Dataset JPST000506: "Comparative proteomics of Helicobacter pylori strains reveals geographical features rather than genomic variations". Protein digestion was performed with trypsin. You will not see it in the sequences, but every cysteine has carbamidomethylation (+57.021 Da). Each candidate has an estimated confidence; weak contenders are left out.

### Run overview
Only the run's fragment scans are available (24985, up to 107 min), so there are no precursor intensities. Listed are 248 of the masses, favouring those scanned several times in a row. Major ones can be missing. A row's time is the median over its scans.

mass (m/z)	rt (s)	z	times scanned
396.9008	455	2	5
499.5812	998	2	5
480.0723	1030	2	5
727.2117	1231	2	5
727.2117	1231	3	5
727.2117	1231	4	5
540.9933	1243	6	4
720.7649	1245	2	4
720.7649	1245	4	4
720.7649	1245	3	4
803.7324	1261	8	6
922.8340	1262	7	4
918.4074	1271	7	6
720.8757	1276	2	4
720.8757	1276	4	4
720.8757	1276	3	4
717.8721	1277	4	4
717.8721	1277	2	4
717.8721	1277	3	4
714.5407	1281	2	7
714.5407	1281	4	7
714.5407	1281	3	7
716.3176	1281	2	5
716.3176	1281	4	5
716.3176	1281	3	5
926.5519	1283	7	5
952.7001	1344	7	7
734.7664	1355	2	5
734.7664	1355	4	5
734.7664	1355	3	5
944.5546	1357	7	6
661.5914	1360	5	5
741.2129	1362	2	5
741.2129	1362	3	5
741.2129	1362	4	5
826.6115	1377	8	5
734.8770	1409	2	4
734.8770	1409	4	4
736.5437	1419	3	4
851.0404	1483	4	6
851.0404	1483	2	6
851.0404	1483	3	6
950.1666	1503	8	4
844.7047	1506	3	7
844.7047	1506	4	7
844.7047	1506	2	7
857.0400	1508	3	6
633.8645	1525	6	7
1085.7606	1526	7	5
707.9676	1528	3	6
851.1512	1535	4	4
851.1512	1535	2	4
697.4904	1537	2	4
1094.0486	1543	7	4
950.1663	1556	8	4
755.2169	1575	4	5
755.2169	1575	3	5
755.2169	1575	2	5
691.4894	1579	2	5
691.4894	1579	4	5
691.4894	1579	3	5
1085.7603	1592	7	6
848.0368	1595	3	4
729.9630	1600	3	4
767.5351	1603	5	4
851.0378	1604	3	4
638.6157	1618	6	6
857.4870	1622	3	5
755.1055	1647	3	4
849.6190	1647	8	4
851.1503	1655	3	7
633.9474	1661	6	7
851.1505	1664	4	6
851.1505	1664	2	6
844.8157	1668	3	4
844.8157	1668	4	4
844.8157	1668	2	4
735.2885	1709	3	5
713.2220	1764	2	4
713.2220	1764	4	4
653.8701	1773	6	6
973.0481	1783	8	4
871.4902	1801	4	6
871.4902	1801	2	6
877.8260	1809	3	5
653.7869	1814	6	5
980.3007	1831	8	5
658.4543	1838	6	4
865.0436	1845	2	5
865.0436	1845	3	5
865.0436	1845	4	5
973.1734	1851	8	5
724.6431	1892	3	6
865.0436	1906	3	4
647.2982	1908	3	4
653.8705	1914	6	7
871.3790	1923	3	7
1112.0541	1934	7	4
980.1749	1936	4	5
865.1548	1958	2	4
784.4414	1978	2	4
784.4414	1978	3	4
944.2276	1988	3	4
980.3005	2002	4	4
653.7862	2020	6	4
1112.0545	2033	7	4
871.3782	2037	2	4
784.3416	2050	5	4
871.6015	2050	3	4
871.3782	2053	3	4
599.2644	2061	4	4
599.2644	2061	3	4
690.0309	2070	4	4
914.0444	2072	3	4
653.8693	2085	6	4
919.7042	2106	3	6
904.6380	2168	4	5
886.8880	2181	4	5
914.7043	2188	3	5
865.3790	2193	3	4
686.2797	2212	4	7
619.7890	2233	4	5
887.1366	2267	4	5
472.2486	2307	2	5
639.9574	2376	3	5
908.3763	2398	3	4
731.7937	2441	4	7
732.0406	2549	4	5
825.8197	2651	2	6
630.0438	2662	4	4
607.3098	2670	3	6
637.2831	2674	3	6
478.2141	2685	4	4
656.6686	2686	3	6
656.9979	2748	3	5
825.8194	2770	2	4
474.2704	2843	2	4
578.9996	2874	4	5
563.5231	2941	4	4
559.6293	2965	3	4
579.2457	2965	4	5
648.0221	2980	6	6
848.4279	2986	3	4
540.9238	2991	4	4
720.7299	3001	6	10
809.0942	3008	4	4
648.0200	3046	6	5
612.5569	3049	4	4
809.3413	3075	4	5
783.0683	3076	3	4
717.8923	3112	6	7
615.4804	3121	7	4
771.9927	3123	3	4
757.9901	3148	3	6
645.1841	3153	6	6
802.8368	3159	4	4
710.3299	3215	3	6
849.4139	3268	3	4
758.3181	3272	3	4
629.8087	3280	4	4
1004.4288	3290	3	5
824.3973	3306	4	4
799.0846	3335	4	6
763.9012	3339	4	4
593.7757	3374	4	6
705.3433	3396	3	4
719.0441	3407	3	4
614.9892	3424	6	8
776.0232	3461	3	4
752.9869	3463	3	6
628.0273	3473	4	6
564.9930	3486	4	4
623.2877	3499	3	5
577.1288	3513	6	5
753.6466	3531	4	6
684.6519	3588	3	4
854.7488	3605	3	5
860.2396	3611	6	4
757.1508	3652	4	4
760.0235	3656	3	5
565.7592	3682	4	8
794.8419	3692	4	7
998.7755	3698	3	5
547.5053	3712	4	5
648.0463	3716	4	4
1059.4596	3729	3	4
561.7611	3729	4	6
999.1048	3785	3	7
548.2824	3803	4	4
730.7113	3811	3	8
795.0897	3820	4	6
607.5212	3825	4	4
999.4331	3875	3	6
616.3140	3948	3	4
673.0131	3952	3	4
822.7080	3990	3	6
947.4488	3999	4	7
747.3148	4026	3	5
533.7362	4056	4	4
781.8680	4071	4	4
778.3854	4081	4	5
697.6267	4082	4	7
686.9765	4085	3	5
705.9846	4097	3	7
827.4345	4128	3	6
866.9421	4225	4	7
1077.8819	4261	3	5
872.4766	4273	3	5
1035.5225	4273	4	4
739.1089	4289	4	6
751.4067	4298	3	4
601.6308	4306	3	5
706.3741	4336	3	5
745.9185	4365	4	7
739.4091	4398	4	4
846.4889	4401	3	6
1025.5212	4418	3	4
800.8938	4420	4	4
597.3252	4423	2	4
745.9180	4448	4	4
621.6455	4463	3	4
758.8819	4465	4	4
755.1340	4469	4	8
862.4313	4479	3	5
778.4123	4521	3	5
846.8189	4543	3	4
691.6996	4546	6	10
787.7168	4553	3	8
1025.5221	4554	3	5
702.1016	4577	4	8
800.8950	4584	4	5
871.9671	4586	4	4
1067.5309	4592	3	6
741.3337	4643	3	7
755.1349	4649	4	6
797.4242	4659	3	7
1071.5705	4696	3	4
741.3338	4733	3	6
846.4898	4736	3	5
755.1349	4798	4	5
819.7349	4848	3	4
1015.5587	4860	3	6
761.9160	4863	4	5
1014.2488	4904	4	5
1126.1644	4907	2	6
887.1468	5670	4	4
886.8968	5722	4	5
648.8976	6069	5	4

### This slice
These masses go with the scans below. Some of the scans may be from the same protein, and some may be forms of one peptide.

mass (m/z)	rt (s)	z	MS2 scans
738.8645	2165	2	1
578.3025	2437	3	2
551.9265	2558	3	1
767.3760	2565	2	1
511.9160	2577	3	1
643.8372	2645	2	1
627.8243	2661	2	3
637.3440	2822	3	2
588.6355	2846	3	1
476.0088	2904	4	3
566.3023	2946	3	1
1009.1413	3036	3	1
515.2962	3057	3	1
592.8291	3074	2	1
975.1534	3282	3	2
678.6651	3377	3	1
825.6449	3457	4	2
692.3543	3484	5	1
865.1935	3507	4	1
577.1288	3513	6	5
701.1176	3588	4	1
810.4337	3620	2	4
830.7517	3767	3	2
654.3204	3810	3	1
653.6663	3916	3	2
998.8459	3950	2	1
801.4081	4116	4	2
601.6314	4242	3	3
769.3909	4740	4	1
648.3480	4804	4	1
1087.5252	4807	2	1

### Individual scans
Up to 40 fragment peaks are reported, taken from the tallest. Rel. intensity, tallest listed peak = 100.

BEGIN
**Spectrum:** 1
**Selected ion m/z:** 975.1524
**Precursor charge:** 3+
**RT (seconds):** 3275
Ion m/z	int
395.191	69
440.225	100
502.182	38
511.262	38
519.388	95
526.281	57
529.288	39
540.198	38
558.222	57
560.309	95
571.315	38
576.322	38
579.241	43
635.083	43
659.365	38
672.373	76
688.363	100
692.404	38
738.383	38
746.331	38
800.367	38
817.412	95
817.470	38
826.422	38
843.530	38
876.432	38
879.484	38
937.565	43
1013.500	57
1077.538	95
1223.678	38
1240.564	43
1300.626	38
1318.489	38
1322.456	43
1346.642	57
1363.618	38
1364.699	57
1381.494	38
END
Peak labels: 560.309 [y5] | 571.315 [b5] | 688.363 [y6] | 817.412 [y7] | 1077.538 [y9] | 1346.642 [y12-H2O]
Matches:
1) TIENITTSIQGVSSQSEAM[Oxidation]IEQGQDIK 0.60
Protein: Chemotaxis protein (BIZ48_07255, A0A1Q9JBZ6), if the peptide is right

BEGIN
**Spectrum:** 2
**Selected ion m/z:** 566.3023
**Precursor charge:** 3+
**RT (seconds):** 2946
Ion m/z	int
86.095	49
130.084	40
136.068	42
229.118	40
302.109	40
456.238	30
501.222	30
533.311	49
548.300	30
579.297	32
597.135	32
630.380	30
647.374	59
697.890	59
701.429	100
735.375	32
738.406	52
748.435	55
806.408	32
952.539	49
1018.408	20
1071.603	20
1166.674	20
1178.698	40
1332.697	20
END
Peak labels: 86.095 [L/I immonium] | 130.084 [y1-NH3] | 229.118 [DI internal] | 533.311 [y10 2+] | 630.380 [y6] | 647.374 [y12 2+] | 697.890 [y13 2+] | 701.429 [y7] | 952.539 [y9] | 1178.698 [y11]
Matches:
1) SNTTDILNHAALDAIK 0.90
Protein: Energy transducer TonB (BIZ48_04430, A0A1Q9J920)

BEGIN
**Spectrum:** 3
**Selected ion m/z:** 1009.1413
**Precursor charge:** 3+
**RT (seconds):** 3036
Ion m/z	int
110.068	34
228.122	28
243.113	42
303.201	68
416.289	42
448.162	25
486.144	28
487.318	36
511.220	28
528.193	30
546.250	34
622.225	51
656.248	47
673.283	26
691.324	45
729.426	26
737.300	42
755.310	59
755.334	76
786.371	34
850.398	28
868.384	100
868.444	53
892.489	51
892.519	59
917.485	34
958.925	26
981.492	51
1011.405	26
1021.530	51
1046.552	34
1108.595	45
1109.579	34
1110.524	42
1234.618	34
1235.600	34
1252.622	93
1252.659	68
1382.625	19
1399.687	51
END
Peak labels: 303.201 [y3] | 416.289 [y4] | 487.318 [y5] | 528.193 [b4] | 656.248 [b5] | 729.426 [y7] | 737.300 [b6-H2O] | 755.310 [b6] | 850.398 [b7-H2O] | 868.384 [b7] | 892.489 [y8] | 917.485 [b8-CH4SO] | 981.492 [b8] | 1021.530 [y9] | 1110.524 [b9] | 1234.618 [y12-H2O] | 1235.600 [y12-NH3] | 1252.622 [y12] | 1382.625 [b12] | 1399.687 [y13]
Matches:
1) ENHM[Oxidation]QVLLEGNTDEFGSSEYNQALGVK 0.99
Protein: Outer membrane protein Omp18 (HK440_06255, A0A2T6R3Y4)

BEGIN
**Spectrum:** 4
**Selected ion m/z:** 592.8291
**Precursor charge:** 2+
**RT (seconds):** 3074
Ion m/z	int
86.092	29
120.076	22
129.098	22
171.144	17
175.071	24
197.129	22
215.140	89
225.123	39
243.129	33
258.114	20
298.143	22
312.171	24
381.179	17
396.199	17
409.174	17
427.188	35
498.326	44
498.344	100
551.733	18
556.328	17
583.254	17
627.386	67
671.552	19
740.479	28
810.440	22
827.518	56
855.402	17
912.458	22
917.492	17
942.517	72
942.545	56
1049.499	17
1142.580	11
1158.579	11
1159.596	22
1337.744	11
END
Peak labels: 215.140 [a2] | 225.123 [b2-H2O] | 243.129 [b2] | 427.188 [b4-H2O] | 498.344 [y4] | 627.386 [y5] | 740.479 [y6] | 827.518 [y7] | 942.517 [y8]
Matches:
1) EIDSLEPLIR 0.90
Protein: C4-type zinc ribbon domain-containing protein (HGK51_04675, A0ABD7CCL2)

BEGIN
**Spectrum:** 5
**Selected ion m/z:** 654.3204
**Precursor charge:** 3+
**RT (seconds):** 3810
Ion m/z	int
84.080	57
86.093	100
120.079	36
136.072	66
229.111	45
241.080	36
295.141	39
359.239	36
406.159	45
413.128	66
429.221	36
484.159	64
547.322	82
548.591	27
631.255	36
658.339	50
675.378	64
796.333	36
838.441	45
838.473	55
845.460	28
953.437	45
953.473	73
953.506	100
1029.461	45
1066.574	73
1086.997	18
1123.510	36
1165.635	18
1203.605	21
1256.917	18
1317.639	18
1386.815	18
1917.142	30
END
Peak labels: 120.079 [F immonium] | 241.080 [b2-H2O] | 359.239 [y3] | 413.128 [b4-H2O] | 484.159 [b5-H2O] | 547.322 [y5] | 658.339 [y6-NH3] | 675.378 [y6] | 838.441 [y7] | 953.473 [y8] | 1066.574 [y9] | 1123.510 [b10] | 1165.635 [y10]
Matches:
1) EEDGAFFVIDYQTSLAR 0.90
Protein: Outer membrane protein (C2842_01315, A0AAC8N1D3)

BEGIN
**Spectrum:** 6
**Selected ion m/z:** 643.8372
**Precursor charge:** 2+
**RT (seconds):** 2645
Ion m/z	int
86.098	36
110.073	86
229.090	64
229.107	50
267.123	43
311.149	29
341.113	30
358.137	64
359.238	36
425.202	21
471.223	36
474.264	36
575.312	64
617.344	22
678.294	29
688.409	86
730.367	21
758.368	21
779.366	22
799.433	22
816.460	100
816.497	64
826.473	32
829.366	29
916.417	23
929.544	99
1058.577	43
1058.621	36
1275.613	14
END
Peak labels: 86.098 [L/I immonium] | 229.090 [b2] | 341.113 [b3-NH3] | 358.137 [b3] | 359.238 [y3] | 471.223 [b4] | 474.264 [y4] | 575.312 [y5] | 688.409 [y6] | 799.433 [y7-NH3] | 816.460 [y7] | 929.544 [y8] | 1058.577 [y9]
Matches:
1) NNEIQITDALR 0.99
Protein: UTP--glucose-1-phosphate uridylyltransferase (gtaB, A0AAD1DAV9)

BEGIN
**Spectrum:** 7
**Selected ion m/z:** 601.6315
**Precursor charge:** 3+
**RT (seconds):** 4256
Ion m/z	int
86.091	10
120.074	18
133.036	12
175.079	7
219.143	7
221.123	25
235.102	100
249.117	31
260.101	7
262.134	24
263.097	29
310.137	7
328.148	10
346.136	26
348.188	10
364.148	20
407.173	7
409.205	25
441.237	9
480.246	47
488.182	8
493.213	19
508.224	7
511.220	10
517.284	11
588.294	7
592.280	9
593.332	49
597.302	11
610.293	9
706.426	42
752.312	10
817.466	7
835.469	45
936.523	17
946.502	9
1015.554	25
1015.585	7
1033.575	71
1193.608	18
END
Peak labels: 346.136 [b3-H2O] | 364.148 [b3] | 409.205 [y3] | 441.237 [PTEI internal] | 480.246 [y4] | 488.182 [CPTE internal] | 493.213 [b4-H2O] | 508.224 [TFVC internal] | 511.220 [b4] | 517.284 [y9 2+] | 588.294 [y10-H2O 2+] | 592.280 [b5-H2O] | 593.332 [y5] | 597.302 [y10 2+] | 610.293 [b5] | 706.426 [y6] | 752.312 [b6-H2O] | 817.466 [y7-H2O] | 835.469 [y7] | 936.523 [y8] | 1015.554 [y9-H2O] | 1033.575 [y9] | 1193.608 [y10]
Matches:
1) DFTFVCPTEIIAFDK 0.99
Protein: Alkyl hydroperoxide reductase C (ahpC, P56876)

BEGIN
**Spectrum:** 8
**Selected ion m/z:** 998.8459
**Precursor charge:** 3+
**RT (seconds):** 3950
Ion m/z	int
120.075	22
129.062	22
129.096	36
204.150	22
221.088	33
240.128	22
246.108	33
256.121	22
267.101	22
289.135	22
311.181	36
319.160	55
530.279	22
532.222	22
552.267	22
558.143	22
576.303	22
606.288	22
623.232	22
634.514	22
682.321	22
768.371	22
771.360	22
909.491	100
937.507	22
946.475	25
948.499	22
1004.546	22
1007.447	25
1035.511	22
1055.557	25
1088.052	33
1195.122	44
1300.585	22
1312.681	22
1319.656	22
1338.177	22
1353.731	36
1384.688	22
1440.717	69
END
Peak labels: 246.108 [SSA internal] | 319.160 [y3] | 576.303 [y5] | 606.288 [b6] | 909.491 [y8] | 946.475 [b10-H2O] | 1088.052 [y22 2+] | 1195.122 [y24 2+] | 1319.656 [b14-NH3] | 1338.177 [y27 2+] | 1440.717 [y14]
Matches:
1) YGVSAQTIGSVVSSAFSGTSQASVFKEDGK 0.60
Protein: Efflux RND transporter permease subunit HefC (hefC, A0A7K1P0W8), if the peptide is right

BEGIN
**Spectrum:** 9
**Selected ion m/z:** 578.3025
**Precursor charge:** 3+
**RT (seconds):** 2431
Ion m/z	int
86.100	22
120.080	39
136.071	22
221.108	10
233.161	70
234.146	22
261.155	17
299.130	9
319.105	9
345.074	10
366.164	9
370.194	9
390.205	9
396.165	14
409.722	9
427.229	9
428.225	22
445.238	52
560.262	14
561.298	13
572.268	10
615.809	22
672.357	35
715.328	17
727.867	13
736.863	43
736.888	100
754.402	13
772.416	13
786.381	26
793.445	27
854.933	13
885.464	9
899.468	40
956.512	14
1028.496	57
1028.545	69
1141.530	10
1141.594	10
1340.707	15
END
Peak labels: 120.080 [F immonium] | 233.161 [a2] | 234.146 [y2] | 261.155 [b2] | 390.205 [b3] | 427.229 [y4-H2O] | 445.238 [y4] | 560.262 [y5] | 615.809 [y11 2+] | 672.357 [y12 2+] | 727.867 [y13-H2O 2+] | 736.863 [y13 2+] | 1028.496 [y9-NH3]
Matches:
1) FIELANRDTIDPNSK 0.90
Protein: Putative peptidyl-prolyl cis-trans isomerase HP_0175 (HP_0175, P56112) (or a close relative)

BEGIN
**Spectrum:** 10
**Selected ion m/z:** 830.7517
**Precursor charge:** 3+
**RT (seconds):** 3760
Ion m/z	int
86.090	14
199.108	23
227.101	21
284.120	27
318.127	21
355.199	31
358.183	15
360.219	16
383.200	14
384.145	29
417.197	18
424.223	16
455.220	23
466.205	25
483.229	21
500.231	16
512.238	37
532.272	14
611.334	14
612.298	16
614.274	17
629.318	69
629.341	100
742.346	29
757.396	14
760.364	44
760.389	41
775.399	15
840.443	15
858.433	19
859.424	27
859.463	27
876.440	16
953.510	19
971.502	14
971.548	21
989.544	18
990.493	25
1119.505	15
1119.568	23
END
Peak labels: 318.127 [b3] | 360.219 [y3] | 417.197 [b4] | 500.231 [b5-H2O] | 532.272 [y5] | 612.298 [y6-NH3] | 629.318 [y6] | 742.346 [y7-H2O] | 760.364 [y7] | 775.399 [b8] | 858.433 [y16 2+] | 859.424 [y8] | 876.440 [b9] | 971.502 [b10-H2O] | 990.493 [y9] | 1119.505 [y10]
Matches:
1) TTDVTGSITLPEGVEMVMPGDNVK 0.90
Protein: Elongation factor Tu (tuf, P56003)

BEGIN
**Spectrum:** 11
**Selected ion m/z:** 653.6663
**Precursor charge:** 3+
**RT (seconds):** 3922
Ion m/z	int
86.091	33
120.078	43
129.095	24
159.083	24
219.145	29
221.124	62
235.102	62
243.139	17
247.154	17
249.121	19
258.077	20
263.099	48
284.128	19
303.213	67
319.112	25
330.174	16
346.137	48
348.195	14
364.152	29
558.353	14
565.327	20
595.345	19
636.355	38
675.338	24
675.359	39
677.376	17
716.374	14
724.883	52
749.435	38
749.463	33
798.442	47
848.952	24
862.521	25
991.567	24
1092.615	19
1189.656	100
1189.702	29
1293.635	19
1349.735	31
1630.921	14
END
Against scan 7, this peptide measures about 156.10 Da heavier. Recurring here: scan 7's b3. Moved by the same mass: scan 7's y4 to 636.355 (y5 here), y5 to 749.435 (y6 here), y6 to 862.521 (y7 here), y7 to 991.567 (y8 here), y8 to 1092.615 (y9 here).
Peak labels: 263.099 [b2] | 303.213 [y2] | 346.137 [b3-H2O] | 348.195 [TFV internal] | 364.152 [b3] | 595.345 [y10 2+] | 636.355 [y5] | 675.338 [y11 2+] | 716.374 [y12-NH3 2+] | 724.883 [y12 2+] | 749.435 [y6] | 848.952 [y14 2+] | 862.521 [y7] | 991.567 [y8] | 1092.615 [y9] | 1189.656 [y10]
Matches:
1) DFTFVCPTEIIAFDKR 0.99
Protein: Alkyl hydroperoxide reductase C (ahpC, P56876)

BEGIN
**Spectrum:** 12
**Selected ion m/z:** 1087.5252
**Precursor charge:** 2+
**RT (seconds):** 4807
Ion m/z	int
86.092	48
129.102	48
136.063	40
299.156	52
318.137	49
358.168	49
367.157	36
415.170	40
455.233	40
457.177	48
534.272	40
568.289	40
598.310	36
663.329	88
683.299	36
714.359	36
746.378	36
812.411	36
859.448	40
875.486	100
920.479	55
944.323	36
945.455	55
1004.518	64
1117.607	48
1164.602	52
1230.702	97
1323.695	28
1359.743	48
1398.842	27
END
Peak labels: 457.177 [b4] | 534.272 [y4] | 663.329 [y5] | 875.486 [y7] | 944.323 [b8] | 1004.518 [y8] | 1117.607 [y9] | 1230.702 [y10] | 1359.743 [y11]
Matches:
1) [Gln->pyro-Glu]-QDMVDDQELLELVEMEVR 0.90
Protein: Elongation factor Tu (tuf, P56003)

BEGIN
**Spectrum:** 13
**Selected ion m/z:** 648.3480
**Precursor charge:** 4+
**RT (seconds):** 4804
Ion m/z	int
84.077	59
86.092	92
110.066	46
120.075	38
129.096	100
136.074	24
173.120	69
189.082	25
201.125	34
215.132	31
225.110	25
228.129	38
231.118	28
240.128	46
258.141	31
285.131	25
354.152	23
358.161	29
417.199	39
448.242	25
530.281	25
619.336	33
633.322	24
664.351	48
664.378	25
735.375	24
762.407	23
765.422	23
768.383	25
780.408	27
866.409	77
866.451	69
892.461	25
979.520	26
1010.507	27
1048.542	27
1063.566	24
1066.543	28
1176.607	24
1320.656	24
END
Peak labels: 201.125 [b2] | 417.199 [b4] | 530.281 [b5] | 664.351 [y6] | 866.409 [y8] | 1066.543 [y10]
Matches:
1) SLSEIEANINILVQSISDTSESIK 0.90
Protein: Chemotaxis protein (BIZ48_07255, A0A1Q9JBZ6)

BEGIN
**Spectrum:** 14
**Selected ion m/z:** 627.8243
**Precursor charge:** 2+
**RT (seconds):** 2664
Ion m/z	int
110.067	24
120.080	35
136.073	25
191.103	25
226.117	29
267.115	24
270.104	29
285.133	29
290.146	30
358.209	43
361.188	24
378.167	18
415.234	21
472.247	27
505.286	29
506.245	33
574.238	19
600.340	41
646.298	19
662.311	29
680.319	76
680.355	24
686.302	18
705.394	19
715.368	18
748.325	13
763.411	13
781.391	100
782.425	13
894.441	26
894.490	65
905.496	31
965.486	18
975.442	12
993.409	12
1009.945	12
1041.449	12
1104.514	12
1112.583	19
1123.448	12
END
Peak labels: 120.080 [F immonium] | 136.073 [Y immonium] | 270.104 [PGD internal] | 290.146 [b3] | 361.188 [b4] | 662.311 [y6-H2O] | 680.319 [y6] | 894.441 [y8] | 965.486 [y9] | 1112.583 [y10]
Matches:
1) AAFALTPGDYTK 0.90
Protein: Putative peptidyl-prolyl cis-trans isomerase HP_0175 (HP_0175, P56112) (or a close relative)

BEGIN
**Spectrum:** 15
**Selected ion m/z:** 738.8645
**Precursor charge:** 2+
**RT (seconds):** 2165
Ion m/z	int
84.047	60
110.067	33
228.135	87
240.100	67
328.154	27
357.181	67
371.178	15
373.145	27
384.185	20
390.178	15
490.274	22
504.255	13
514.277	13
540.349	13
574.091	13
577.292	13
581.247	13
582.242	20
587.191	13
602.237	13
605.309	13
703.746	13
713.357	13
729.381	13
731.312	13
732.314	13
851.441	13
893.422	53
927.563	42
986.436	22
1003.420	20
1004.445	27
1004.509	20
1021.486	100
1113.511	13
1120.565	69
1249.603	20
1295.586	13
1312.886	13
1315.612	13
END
Peak labels: 228.135 [b2] | 357.181 [b3] | 390.178 [QFN internal] | 504.255 [y4] | 713.357 [b6-H2O] | 893.422 [y7] | 1004.445 [y8-NH3] | 1021.486 [y8] | 1120.565 [y9] | 1249.603 [y10]
Matches:
1) NLEVQFNQSQNR 0.90
Protein: Hop family outer membrane protein HopJ/HopK (hopJ, A0A7K1P273)

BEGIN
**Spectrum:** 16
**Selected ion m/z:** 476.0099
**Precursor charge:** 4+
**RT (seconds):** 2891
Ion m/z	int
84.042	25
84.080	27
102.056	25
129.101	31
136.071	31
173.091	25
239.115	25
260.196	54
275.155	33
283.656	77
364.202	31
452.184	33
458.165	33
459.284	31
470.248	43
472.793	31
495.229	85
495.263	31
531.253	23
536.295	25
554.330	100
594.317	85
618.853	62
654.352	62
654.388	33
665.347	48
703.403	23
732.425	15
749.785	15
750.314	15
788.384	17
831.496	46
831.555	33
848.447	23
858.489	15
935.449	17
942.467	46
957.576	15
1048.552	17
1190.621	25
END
Peak labels: 84.080 [K-NH3 immonium] | 102.056 [E immonium] | 173.091 [b2] | 239.115 [b5-H2O 2+] | 260.196 [y2] | 472.793 [y8 2+] | 495.229 [b5] | 554.330 [y9 2+] | 618.853 [y10 2+] | 654.352 [y11 2+] | 665.347 [b7] | 703.403 [y6] | 831.496 [y7]
Matches:
1) ATHQGVAEYLKENSIKL 0.99
Protein: Alkyl hydroperoxide reductase C (ahpC, P56876)

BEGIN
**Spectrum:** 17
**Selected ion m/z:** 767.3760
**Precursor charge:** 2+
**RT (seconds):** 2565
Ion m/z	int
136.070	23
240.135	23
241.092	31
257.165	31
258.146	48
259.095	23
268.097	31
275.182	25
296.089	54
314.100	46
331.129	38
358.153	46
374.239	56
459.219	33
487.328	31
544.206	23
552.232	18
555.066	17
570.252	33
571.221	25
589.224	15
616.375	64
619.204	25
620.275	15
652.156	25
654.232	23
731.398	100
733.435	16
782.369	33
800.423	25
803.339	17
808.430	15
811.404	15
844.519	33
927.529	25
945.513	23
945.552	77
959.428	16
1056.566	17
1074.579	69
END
Peak labels: 258.146 [y2-NH3] | 314.100 [b3-H2O] | 331.129 [SDQ internal] | 374.239 [y3] | 487.328 [y4] | 589.224 [b5] | 616.375 [y5] | 731.398 [y6] | 803.339 [b7] | 927.529 [y8-H2O] | 945.513 [y8] | 1056.566 [y9-H2O] | 1074.579 [y9]
Matches:
1) ESDQETLDEIVQK 0.99
Protein: Outer membrane protein Omp18 (HK440_06255, A0A2T6R3Y4)

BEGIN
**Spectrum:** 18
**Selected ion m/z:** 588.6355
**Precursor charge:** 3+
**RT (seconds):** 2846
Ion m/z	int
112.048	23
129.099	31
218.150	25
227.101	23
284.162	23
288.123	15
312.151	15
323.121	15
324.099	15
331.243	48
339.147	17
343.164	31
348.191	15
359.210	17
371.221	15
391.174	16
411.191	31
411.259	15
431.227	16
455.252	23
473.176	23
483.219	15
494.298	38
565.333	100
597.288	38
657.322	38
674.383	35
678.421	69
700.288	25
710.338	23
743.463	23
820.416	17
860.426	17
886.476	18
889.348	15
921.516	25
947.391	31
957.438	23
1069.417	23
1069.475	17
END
Peak labels: 218.150 [y2] | 343.164 [VEN internal] | 348.191 [IAY internal] | 483.219 [b5-H2O] | 494.298 [y4] | 565.333 [y5] | 597.288 [b6-NH3] | 678.421 [y6] | 710.338 [b7-H2O] | 921.516 [y8] | 957.438 [b9]
Matches:
1) ASVENLNDNEIAYIAK 0.90
Protein: Uncharacterized protein (HPKE_11170, A0A7G1HNH2)

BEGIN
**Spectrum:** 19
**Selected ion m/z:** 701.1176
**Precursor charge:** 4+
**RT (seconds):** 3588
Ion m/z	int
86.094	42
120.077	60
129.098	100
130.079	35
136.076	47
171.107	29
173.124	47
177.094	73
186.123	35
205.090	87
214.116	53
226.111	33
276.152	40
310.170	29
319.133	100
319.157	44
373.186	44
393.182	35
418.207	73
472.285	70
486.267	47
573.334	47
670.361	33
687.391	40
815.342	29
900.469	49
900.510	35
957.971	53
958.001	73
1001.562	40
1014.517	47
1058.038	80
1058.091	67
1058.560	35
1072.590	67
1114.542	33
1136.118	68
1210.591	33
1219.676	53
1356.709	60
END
Peak labels: 86.094 [L/I immonium] | 276.152 [y2] | 418.207 [b4] | 472.285 [y4] | 573.334 [y5] | 670.361 [b7-NH3] | 687.391 [b7] | 900.469 [y15 2+] | 957.971 [y16 2+] | 1014.517 [y17 2+] | 1058.038 [b19 2+] | 1072.590 [y9] | 1356.709 [y11]
Matches:
1) GFNVIGVSIDSEQVHFAWKNTPVEK 0.90
Protein: Alkyl hydroperoxide reductase C (ahpC, P56876)

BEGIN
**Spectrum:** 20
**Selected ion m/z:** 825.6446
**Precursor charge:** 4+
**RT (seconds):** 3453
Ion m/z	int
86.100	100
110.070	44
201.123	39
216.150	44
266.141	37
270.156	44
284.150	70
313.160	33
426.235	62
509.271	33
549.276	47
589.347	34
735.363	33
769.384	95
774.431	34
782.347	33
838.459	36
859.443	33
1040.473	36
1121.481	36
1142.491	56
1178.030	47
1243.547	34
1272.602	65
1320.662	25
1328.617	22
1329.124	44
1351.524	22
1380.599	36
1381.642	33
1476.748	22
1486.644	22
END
Peak labels: 86.100 [L/I immonium] | 110.070 [H immonium] | 201.123 [b2] | 426.235 [b5-H2O] | 769.384 [y6] | 1121.481 [y18 2+] | 1142.491 [y9] | 1178.030 [y19 2+] | 1243.547 [y10] | 1328.617 [y22 2+] | 1329.124 [y22 2+ 13C] | 1380.599 [y11]
Matches:
1) LSSGVSILSTLYSTHQNMHTEEDYQTMAR 0.90
Protein: Citrate synthase (gltA, Q9ZN37)

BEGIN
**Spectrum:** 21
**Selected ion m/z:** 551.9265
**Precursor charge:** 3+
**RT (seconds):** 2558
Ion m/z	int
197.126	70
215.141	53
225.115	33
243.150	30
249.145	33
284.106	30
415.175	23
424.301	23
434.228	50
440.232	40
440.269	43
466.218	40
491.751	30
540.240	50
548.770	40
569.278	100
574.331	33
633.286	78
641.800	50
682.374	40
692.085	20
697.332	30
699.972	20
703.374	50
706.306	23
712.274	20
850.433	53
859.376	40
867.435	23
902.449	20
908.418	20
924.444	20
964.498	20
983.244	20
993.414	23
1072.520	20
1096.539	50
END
Peak labels: 215.141 [a2] | 434.228 [y8 2+] | 440.232 [y4] | 540.240 [b4-H2O] | 548.770 [y10 2+] | 569.278 [y5] | 633.286 [y11-NH3 2+] | 641.800 [y11 2+] | 682.374 [y6] | 850.433 [y8-NH3] | 867.435 [y8]
Matches:
1) ELEWNDNALEGAHR 0.90
Protein: a variant or close relative of Leucine--tRNA ligase (leuS, P56457)

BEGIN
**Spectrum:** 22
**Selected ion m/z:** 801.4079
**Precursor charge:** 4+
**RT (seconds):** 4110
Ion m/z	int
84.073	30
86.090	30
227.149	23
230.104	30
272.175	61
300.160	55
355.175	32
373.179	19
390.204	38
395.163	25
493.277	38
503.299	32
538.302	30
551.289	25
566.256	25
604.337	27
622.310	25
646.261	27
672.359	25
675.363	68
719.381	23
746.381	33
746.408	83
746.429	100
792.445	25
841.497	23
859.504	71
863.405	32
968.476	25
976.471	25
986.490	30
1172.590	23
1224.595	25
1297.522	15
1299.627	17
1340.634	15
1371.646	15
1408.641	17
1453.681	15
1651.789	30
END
Peak labels: 272.175 [a2] | 300.160 [GIE internal] | 373.179 [y3-NH3] | 390.204 [y3] | 493.277 [HEII internal] | 604.337 [y5] | 675.363 [y6] | 746.408 [y7] | 841.497 [y8-H2O] | 859.504 [y8] | 863.405 [b14 2+] | 968.476 [y25 3+] | 976.471 [b16 2+] | 1172.590 [b19 2+]
Matches:
1) WLSDLCKEQGIEHEIIYTQIAATINEK 0.55
2) WLSDLCQEQGIEHEIIYTQIAATINEK 0.30
3) WLSDLCQEQGIEHEIIYTKIAATINEK 0.05
Another sequence also explains some of the peaks.
Protein: ATPase (AA977_05465, A0A1A9HFM7), if the peptide is right

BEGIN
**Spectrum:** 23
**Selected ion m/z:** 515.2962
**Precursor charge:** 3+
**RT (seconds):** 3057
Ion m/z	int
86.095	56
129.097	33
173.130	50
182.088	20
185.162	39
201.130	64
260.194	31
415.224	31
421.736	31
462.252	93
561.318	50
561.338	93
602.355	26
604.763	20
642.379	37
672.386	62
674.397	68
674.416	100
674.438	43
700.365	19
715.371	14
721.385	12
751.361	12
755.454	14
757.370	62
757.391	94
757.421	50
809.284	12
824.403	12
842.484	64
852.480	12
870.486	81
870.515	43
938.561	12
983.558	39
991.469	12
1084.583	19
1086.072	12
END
Peak labels: 86.095 [L/I immonium] | 173.130 [a2] | 260.194 [y2] | 415.224 [LVSD internal] | 462.252 [y4] | 561.318 [y5] | 672.386 [y12 2+] | 674.416 [y6] | 700.365 [b6] | 757.391 [b7] | 870.486 [b8] | 983.558 [b9]
Matches:
1) SLLRDDGILVSDLK 0.50
2) SILRDDGILVSDLK 0.50
The I/L forms fit the peaks equally well.
Protein: Uncharacterized protein (HPKE_11170, A0A7G1HNH2)

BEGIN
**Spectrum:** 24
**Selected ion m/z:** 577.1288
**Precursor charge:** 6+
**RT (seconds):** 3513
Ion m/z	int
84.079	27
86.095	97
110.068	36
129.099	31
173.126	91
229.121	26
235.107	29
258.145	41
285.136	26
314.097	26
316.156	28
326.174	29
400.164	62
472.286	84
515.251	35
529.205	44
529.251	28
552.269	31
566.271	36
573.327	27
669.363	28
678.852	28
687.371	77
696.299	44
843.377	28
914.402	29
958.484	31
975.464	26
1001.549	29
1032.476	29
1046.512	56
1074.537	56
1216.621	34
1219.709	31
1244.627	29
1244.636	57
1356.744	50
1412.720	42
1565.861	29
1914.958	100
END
Peak labels: 86.095 [L/I immonium] | 229.121 [ID internal] | 235.107 [a2] | 258.145 [y2-H2O] | 285.136 [FH internal] | 326.174 [PVE internal] | 400.164 [b3] | 472.286 [y4] | 529.205 [b4] | 529.251 [b9-NH3 2+] | 573.327 [y5] | 669.363 [y6-H2O] | 678.852 [y11 2+] | 687.371 [y6] | 843.377 [b7-H2O] | 1001.549 [y8] | 1216.621 [a11] | 1244.627 [b11] | 1412.720 [b13-H2O] | 1914.958 [y16]
Matches:
1) DFHEKGFNVIGVSIDSEQVHFAWKNTPVEK 0.90
Protein: Alkyl hydroperoxide reductase C (ahpC, P56876)

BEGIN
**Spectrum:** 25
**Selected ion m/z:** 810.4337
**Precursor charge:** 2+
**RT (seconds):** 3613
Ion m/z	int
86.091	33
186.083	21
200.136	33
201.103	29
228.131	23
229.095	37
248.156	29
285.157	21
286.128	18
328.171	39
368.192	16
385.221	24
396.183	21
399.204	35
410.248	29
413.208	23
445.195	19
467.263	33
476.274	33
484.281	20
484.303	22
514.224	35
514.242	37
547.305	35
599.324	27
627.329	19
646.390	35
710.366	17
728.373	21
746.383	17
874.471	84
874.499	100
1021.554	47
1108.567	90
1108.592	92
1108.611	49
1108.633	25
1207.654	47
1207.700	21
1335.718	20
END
Peak labels: 200.136 [a3] | 228.131 [b3] | 248.156 [y2] | 285.157 [b4] | 328.171 [PMV internal] | 385.221 [a5] | 396.183 [b5-NH3] | 399.204 [PMVA internal] | 413.208 [b5] | 476.274 [y4] | 547.305 [y5] | 599.324 [b7] | 728.373 [b8-H2O] | 746.383 [b8] | 874.471 [y8] | 1021.554 [y9] | 1108.567 [y10] | 1207.654 [y11] | 1335.718 [y12]
Matches:
1) GGIGQVSFPMVADITK 0.99
Protein: Alkyl hydroperoxide reductase C (ahpC, P56876)

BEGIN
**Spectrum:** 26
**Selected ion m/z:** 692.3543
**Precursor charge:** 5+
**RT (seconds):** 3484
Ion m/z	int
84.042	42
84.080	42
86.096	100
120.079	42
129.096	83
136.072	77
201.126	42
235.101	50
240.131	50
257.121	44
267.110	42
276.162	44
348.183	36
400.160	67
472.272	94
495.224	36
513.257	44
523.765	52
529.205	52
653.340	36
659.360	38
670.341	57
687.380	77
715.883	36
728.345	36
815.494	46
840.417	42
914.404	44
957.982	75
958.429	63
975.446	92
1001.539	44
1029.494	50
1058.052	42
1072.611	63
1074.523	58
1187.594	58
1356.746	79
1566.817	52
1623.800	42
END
The same neutral mass as scan 24, in a different charge state and at about the same time. Shared peaks include that scan's b3, b4, y6 and y8.
Peak labels: 86.096 [L/I immonium] | 120.079 [F immonium] | 276.162 [y2] | 400.160 [b3] | 472.272 [y4] | 529.205 [b4] | 670.341 [y6-NH3] | 687.380 [y6] | 957.982 [y16 2+] | 958.429 [b8-NH3] | 975.446 [b8] | 1001.539 [y8] | 1058.052 [y18 2+] | 1074.523 [b9] | 1187.594 [b10] | 1566.817 [y13-NH3]
Matches:
1) DFHEKGFNVIGVSIDSEQVHFAWKNTPVEK 0.90
Protein: Alkyl hydroperoxide reductase C (ahpC, P56876)

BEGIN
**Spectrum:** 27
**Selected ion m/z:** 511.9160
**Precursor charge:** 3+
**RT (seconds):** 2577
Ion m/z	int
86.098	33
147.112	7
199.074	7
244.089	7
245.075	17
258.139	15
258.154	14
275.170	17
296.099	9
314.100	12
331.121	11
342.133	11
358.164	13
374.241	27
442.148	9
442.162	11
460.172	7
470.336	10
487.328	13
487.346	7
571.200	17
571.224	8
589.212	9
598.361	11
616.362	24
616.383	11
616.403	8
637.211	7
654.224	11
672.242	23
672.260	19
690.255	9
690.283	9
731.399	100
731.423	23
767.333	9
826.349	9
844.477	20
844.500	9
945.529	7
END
The same neutral mass as scan 17, in a different charge state and at about the same time. Shared peaks include scan 17's b5, y3, y4, y5, y6 and y8.
Peak labels: 86.098 [L/I immonium] | 147.112 [y1] | 199.074 [b2-H2O] | 245.075 [DE internal] | 275.170 [y2] | 314.100 [b3-H2O] | 358.164 [LDE internal] | 374.241 [y3] | 442.162 [b4-H2O] | 460.172 [b4] | 487.328 [y4] | 571.200 [b5-H2O] | 589.212 [b5] | 598.361 [y5-H2O] | 616.362 [y5] | 672.242 [b6-H2O] | 690.255 [b6] | 731.399 [y6] | 844.477 [y7] | 945.529 [y8]
Matches:
1) ESDQETLDEIVQK 0.99
Protein: Outer membrane protein Omp18 (HK440_06255, A0A2T6R3Y4)

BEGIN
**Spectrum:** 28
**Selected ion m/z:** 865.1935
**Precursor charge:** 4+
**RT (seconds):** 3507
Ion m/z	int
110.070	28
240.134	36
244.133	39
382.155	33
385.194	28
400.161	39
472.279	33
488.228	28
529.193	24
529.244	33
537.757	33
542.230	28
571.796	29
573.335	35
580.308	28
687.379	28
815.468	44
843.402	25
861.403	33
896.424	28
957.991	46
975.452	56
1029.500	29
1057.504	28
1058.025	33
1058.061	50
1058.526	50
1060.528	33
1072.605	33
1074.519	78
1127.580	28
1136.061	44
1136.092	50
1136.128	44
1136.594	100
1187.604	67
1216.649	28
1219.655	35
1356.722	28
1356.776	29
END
Same neutral mass as scan 26, at another charge and at about the same time. Shared peaks include scan 26's b3, b8, b9, b10, y4, y6 and y16 2+.
Peak labels: 110.070 [H immonium] | 244.133 [GVS internal] | 382.155 [b3-H2O] | 400.161 [b3] | 472.279 [y4] | 488.228 [b8 2+] | 529.244 [b9-NH3 2+] | 537.757 [b9 2+] | 573.335 [y5] | 687.379 [y6] | 815.468 [y7] | 843.402 [b7-H2O] | 861.403 [b7] | 957.991 [y16 2+] | 975.452 [b8] | 1057.504 [b9-NH3] | 1058.025 [y18 2+] | 1058.526 [y18 2+ 13C] | 1072.605 [y9] | 1074.519 [b9] | 1127.580 [y20-NH3 2+] | 1136.061 [y20 2+] | 1187.604 [b10] | 1219.655 [y10] | 1356.722 [y11]
Matches:
1) DFHEKGFNVIGVSIDSEQVHFAWKNTPVEK 0.90
Protein: Alkyl hydroperoxide reductase C (ahpC, P56876)

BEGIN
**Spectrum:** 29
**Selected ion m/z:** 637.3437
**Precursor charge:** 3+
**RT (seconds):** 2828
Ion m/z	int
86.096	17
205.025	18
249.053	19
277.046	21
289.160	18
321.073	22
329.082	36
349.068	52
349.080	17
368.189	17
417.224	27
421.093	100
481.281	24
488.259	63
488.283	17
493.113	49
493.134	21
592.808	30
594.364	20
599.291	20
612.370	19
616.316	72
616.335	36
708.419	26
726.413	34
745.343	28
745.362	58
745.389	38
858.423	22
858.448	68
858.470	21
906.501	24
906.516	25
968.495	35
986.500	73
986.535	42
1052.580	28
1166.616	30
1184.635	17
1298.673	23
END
Peak labels: 86.096 [L/I immonium] | 289.160 [y2] | 368.189 [b5-H2O] | 417.224 [y3] | 481.281 [b6-H2O] | 488.259 [y4] | 592.808 [y10 2+] | 594.364 [b7-H2O] | 599.291 [y5-NH3] | 612.370 [b7] | 616.316 [y5] | 726.413 [b8] | 745.362 [y6] | 858.448 [y7] | 906.501 [b10-H2O] | 968.495 [y8-H2O] | 986.500 [y8] | 1052.580 [b11]
Matches:
1) VGAGTILNPTQLEQAQNR 0.99
Protein: a variant or close relative of 2-dehydro-3-deoxy-phosphogluconate aldolase (B0X64_02050, A0A2A6YNB6)

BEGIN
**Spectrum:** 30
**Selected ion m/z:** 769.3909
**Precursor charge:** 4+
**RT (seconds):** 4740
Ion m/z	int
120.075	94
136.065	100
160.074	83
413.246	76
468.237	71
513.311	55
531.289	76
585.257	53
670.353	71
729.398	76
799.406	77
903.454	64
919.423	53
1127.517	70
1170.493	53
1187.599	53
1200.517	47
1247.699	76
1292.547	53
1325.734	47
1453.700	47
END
Peak labels: -
Matches: none found

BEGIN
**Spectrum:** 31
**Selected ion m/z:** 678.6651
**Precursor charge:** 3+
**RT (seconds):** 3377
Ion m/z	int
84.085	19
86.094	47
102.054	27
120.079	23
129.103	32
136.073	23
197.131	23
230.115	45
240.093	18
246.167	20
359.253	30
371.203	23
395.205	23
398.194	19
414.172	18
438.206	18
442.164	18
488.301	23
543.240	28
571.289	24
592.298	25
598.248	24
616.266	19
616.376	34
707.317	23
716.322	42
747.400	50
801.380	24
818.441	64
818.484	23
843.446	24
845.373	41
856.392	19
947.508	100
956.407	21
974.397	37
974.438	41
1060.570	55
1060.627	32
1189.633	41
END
Peak labels: 86.094 [L/I immonium] | 102.054 [E immonium] | 129.103 [y1-H2O] | 230.115 [b2] | 488.301 [y4] | 543.240 [PSTQE internal] | 598.248 [b6-H2O] | 616.266 [b6] | 616.376 [y5] | 747.400 [y6] | 818.441 [y7] | 845.373 [b8] | 956.407 [b9-H2O] | 974.397 [b9] | 1060.570 [y9] | 1189.633 [y10]
Matches:
1) TQDSPSTQELEAMQELVK 0.90
Protein: a variant or close relative of Poly E-rich protein (HGK51_01640, A0ABD7CB17)

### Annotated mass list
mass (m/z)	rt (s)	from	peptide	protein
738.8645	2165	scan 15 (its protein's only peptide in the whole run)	NLEVQFNQSQNR	hopJ (rests on one peptide)
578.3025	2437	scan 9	FIELANRDTIDPNSK	HP_0175 (or a close relative)
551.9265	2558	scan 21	ELEWNDNALEGAHR	a variant or close relative of leuS
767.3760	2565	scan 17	ESDQETLDEIVQK	Outer membrane protein Omp18 (A0A2T6R3Y4)
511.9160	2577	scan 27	ESDQETLDEIVQK	Outer membrane protein Omp18 (A0A2T6R3Y4)
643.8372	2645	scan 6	NNEIQITDALR	gtaB
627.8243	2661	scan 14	AAFALTPGDYTK	HP_0175 (or a close relative)
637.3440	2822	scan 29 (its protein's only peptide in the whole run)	VGAGTILNPTQLEQAQNR	a variant or close relative of 2-dehydro-3-deoxy-phosphogluconate aldolase (A0A2A6YNB6) (rests on one peptide)
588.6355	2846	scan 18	ASVENLNDNEIAYIAK	Uncharacterized protein (A0A7G1HNH2)
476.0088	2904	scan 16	ATHQGVAEYLKENSIKL	ahpC
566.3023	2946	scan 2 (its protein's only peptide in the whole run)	SNTTDILNHAALDAIK	Energy transducer TonB (A0A1Q9J920) (rests on one peptide)
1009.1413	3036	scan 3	ENHM[Oxidation]QVLLEGNTDEFGSSEYNQALGVK	Outer membrane protein Omp18 (A0A2T6R3Y4)
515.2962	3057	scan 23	SLLRDDGILVSDLK (I or L uncertain)	Uncharacterized protein (A0A7G1HNH2)
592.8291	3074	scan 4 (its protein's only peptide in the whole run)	EIDSLEPLIR	C4-type zinc ribbon domain-containing protein (A0ABD7CCL2) (rests on one peptide)
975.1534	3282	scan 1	TIENITTSIQGVSSQSEAM[Oxidation]IEQGQDIK (uncertain)	Chemotaxis protein (A0A1Q9JBZ6), if the peptide is right
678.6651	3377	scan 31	TQDSPSTQELEAMQELVK	a variant or close relative of Poly E-rich protein (A0ABD7CB17)
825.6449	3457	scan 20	LSSGVSILSTLYSTHQNMHTEEDYQTMAR	gltA
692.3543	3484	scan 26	DFHEKGFNVIGVSIDSEQVHFAWKNTPVEK	ahpC
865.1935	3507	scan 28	DFHEKGFNVIGVSIDSEQVHFAWKNTPVEK	ahpC
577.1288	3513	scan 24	DFHEKGFNVIGVSIDSEQVHFAWKNTPVEK	ahpC
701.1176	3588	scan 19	GFNVIGVSIDSEQVHFAWKNTPVEK	ahpC
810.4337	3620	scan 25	GGIGQVSFPMVADITK	ahpC
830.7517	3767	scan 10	TTDVTGSITLPEGVEMVMPGDNVK	tuf
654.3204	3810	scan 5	EEDGAFFVIDYQTSLAR	Outer membrane protein (A0AAC8N1D3)
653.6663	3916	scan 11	DFTFVCPTEIIAFDKR	ahpC
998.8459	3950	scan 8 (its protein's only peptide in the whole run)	YGVSAQTIGSVVSSAFSGTSQASVFKEDGK (uncertain)	hefC, if the peptide is right (rests on one peptide)
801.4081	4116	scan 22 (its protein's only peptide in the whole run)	WLSDLCKEQGIEHEIIYTQIAATINEK (uncertain)	ATPase (A0A1A9HFM7), if the peptide is right (rests on one peptide)
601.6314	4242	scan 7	DFTFVCPTEIIAFDK	ahpC
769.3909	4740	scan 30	not assigned	-
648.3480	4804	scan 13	SLSEIEANINILVQSISDTSESIK	Chemotaxis protein (A0A1Q9JBZ6)
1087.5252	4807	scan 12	[Gln->pyro-Glu]-QDMVDDQELLELVEMEVR	tuf

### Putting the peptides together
- Scans 3, 17 and 27: 2 peptides of Outer membrane protein Omp18 (HK440_06255, A0A2T6R3Y4). These scans cover residues 87-99 and 102-128 of its 179 residues.
- Scans 7, 11, 16, 19, 24, 25, 26 and 28: 6 peptides of Alkyl hydroperoxide reductase C (ahpC, P56876). These scans cover residues 44-59, 62-107 and 182-198 of its 198 residues.
- Scans 9 and 14: 2 peptides of Putative peptidyl-prolyl cis-trans isomerase HP_0175 (HP_0175, P56112). These scans cover residues 189-203 and 226-237 of its 299 residues. Each could also come from a close relative.
- Scans 10 and 12: 2 peptides of Elongation factor Tu (tuf, P56003). These scans cover residues 138-155 and 340-363 of its 399 residues.
- Scans 18 and 23: 2 peptides of Uncharacterized protein (HPKE_11170, A0A7G1HNH2). These scans cover residues 23-36 and 160-175 of its 188 residues.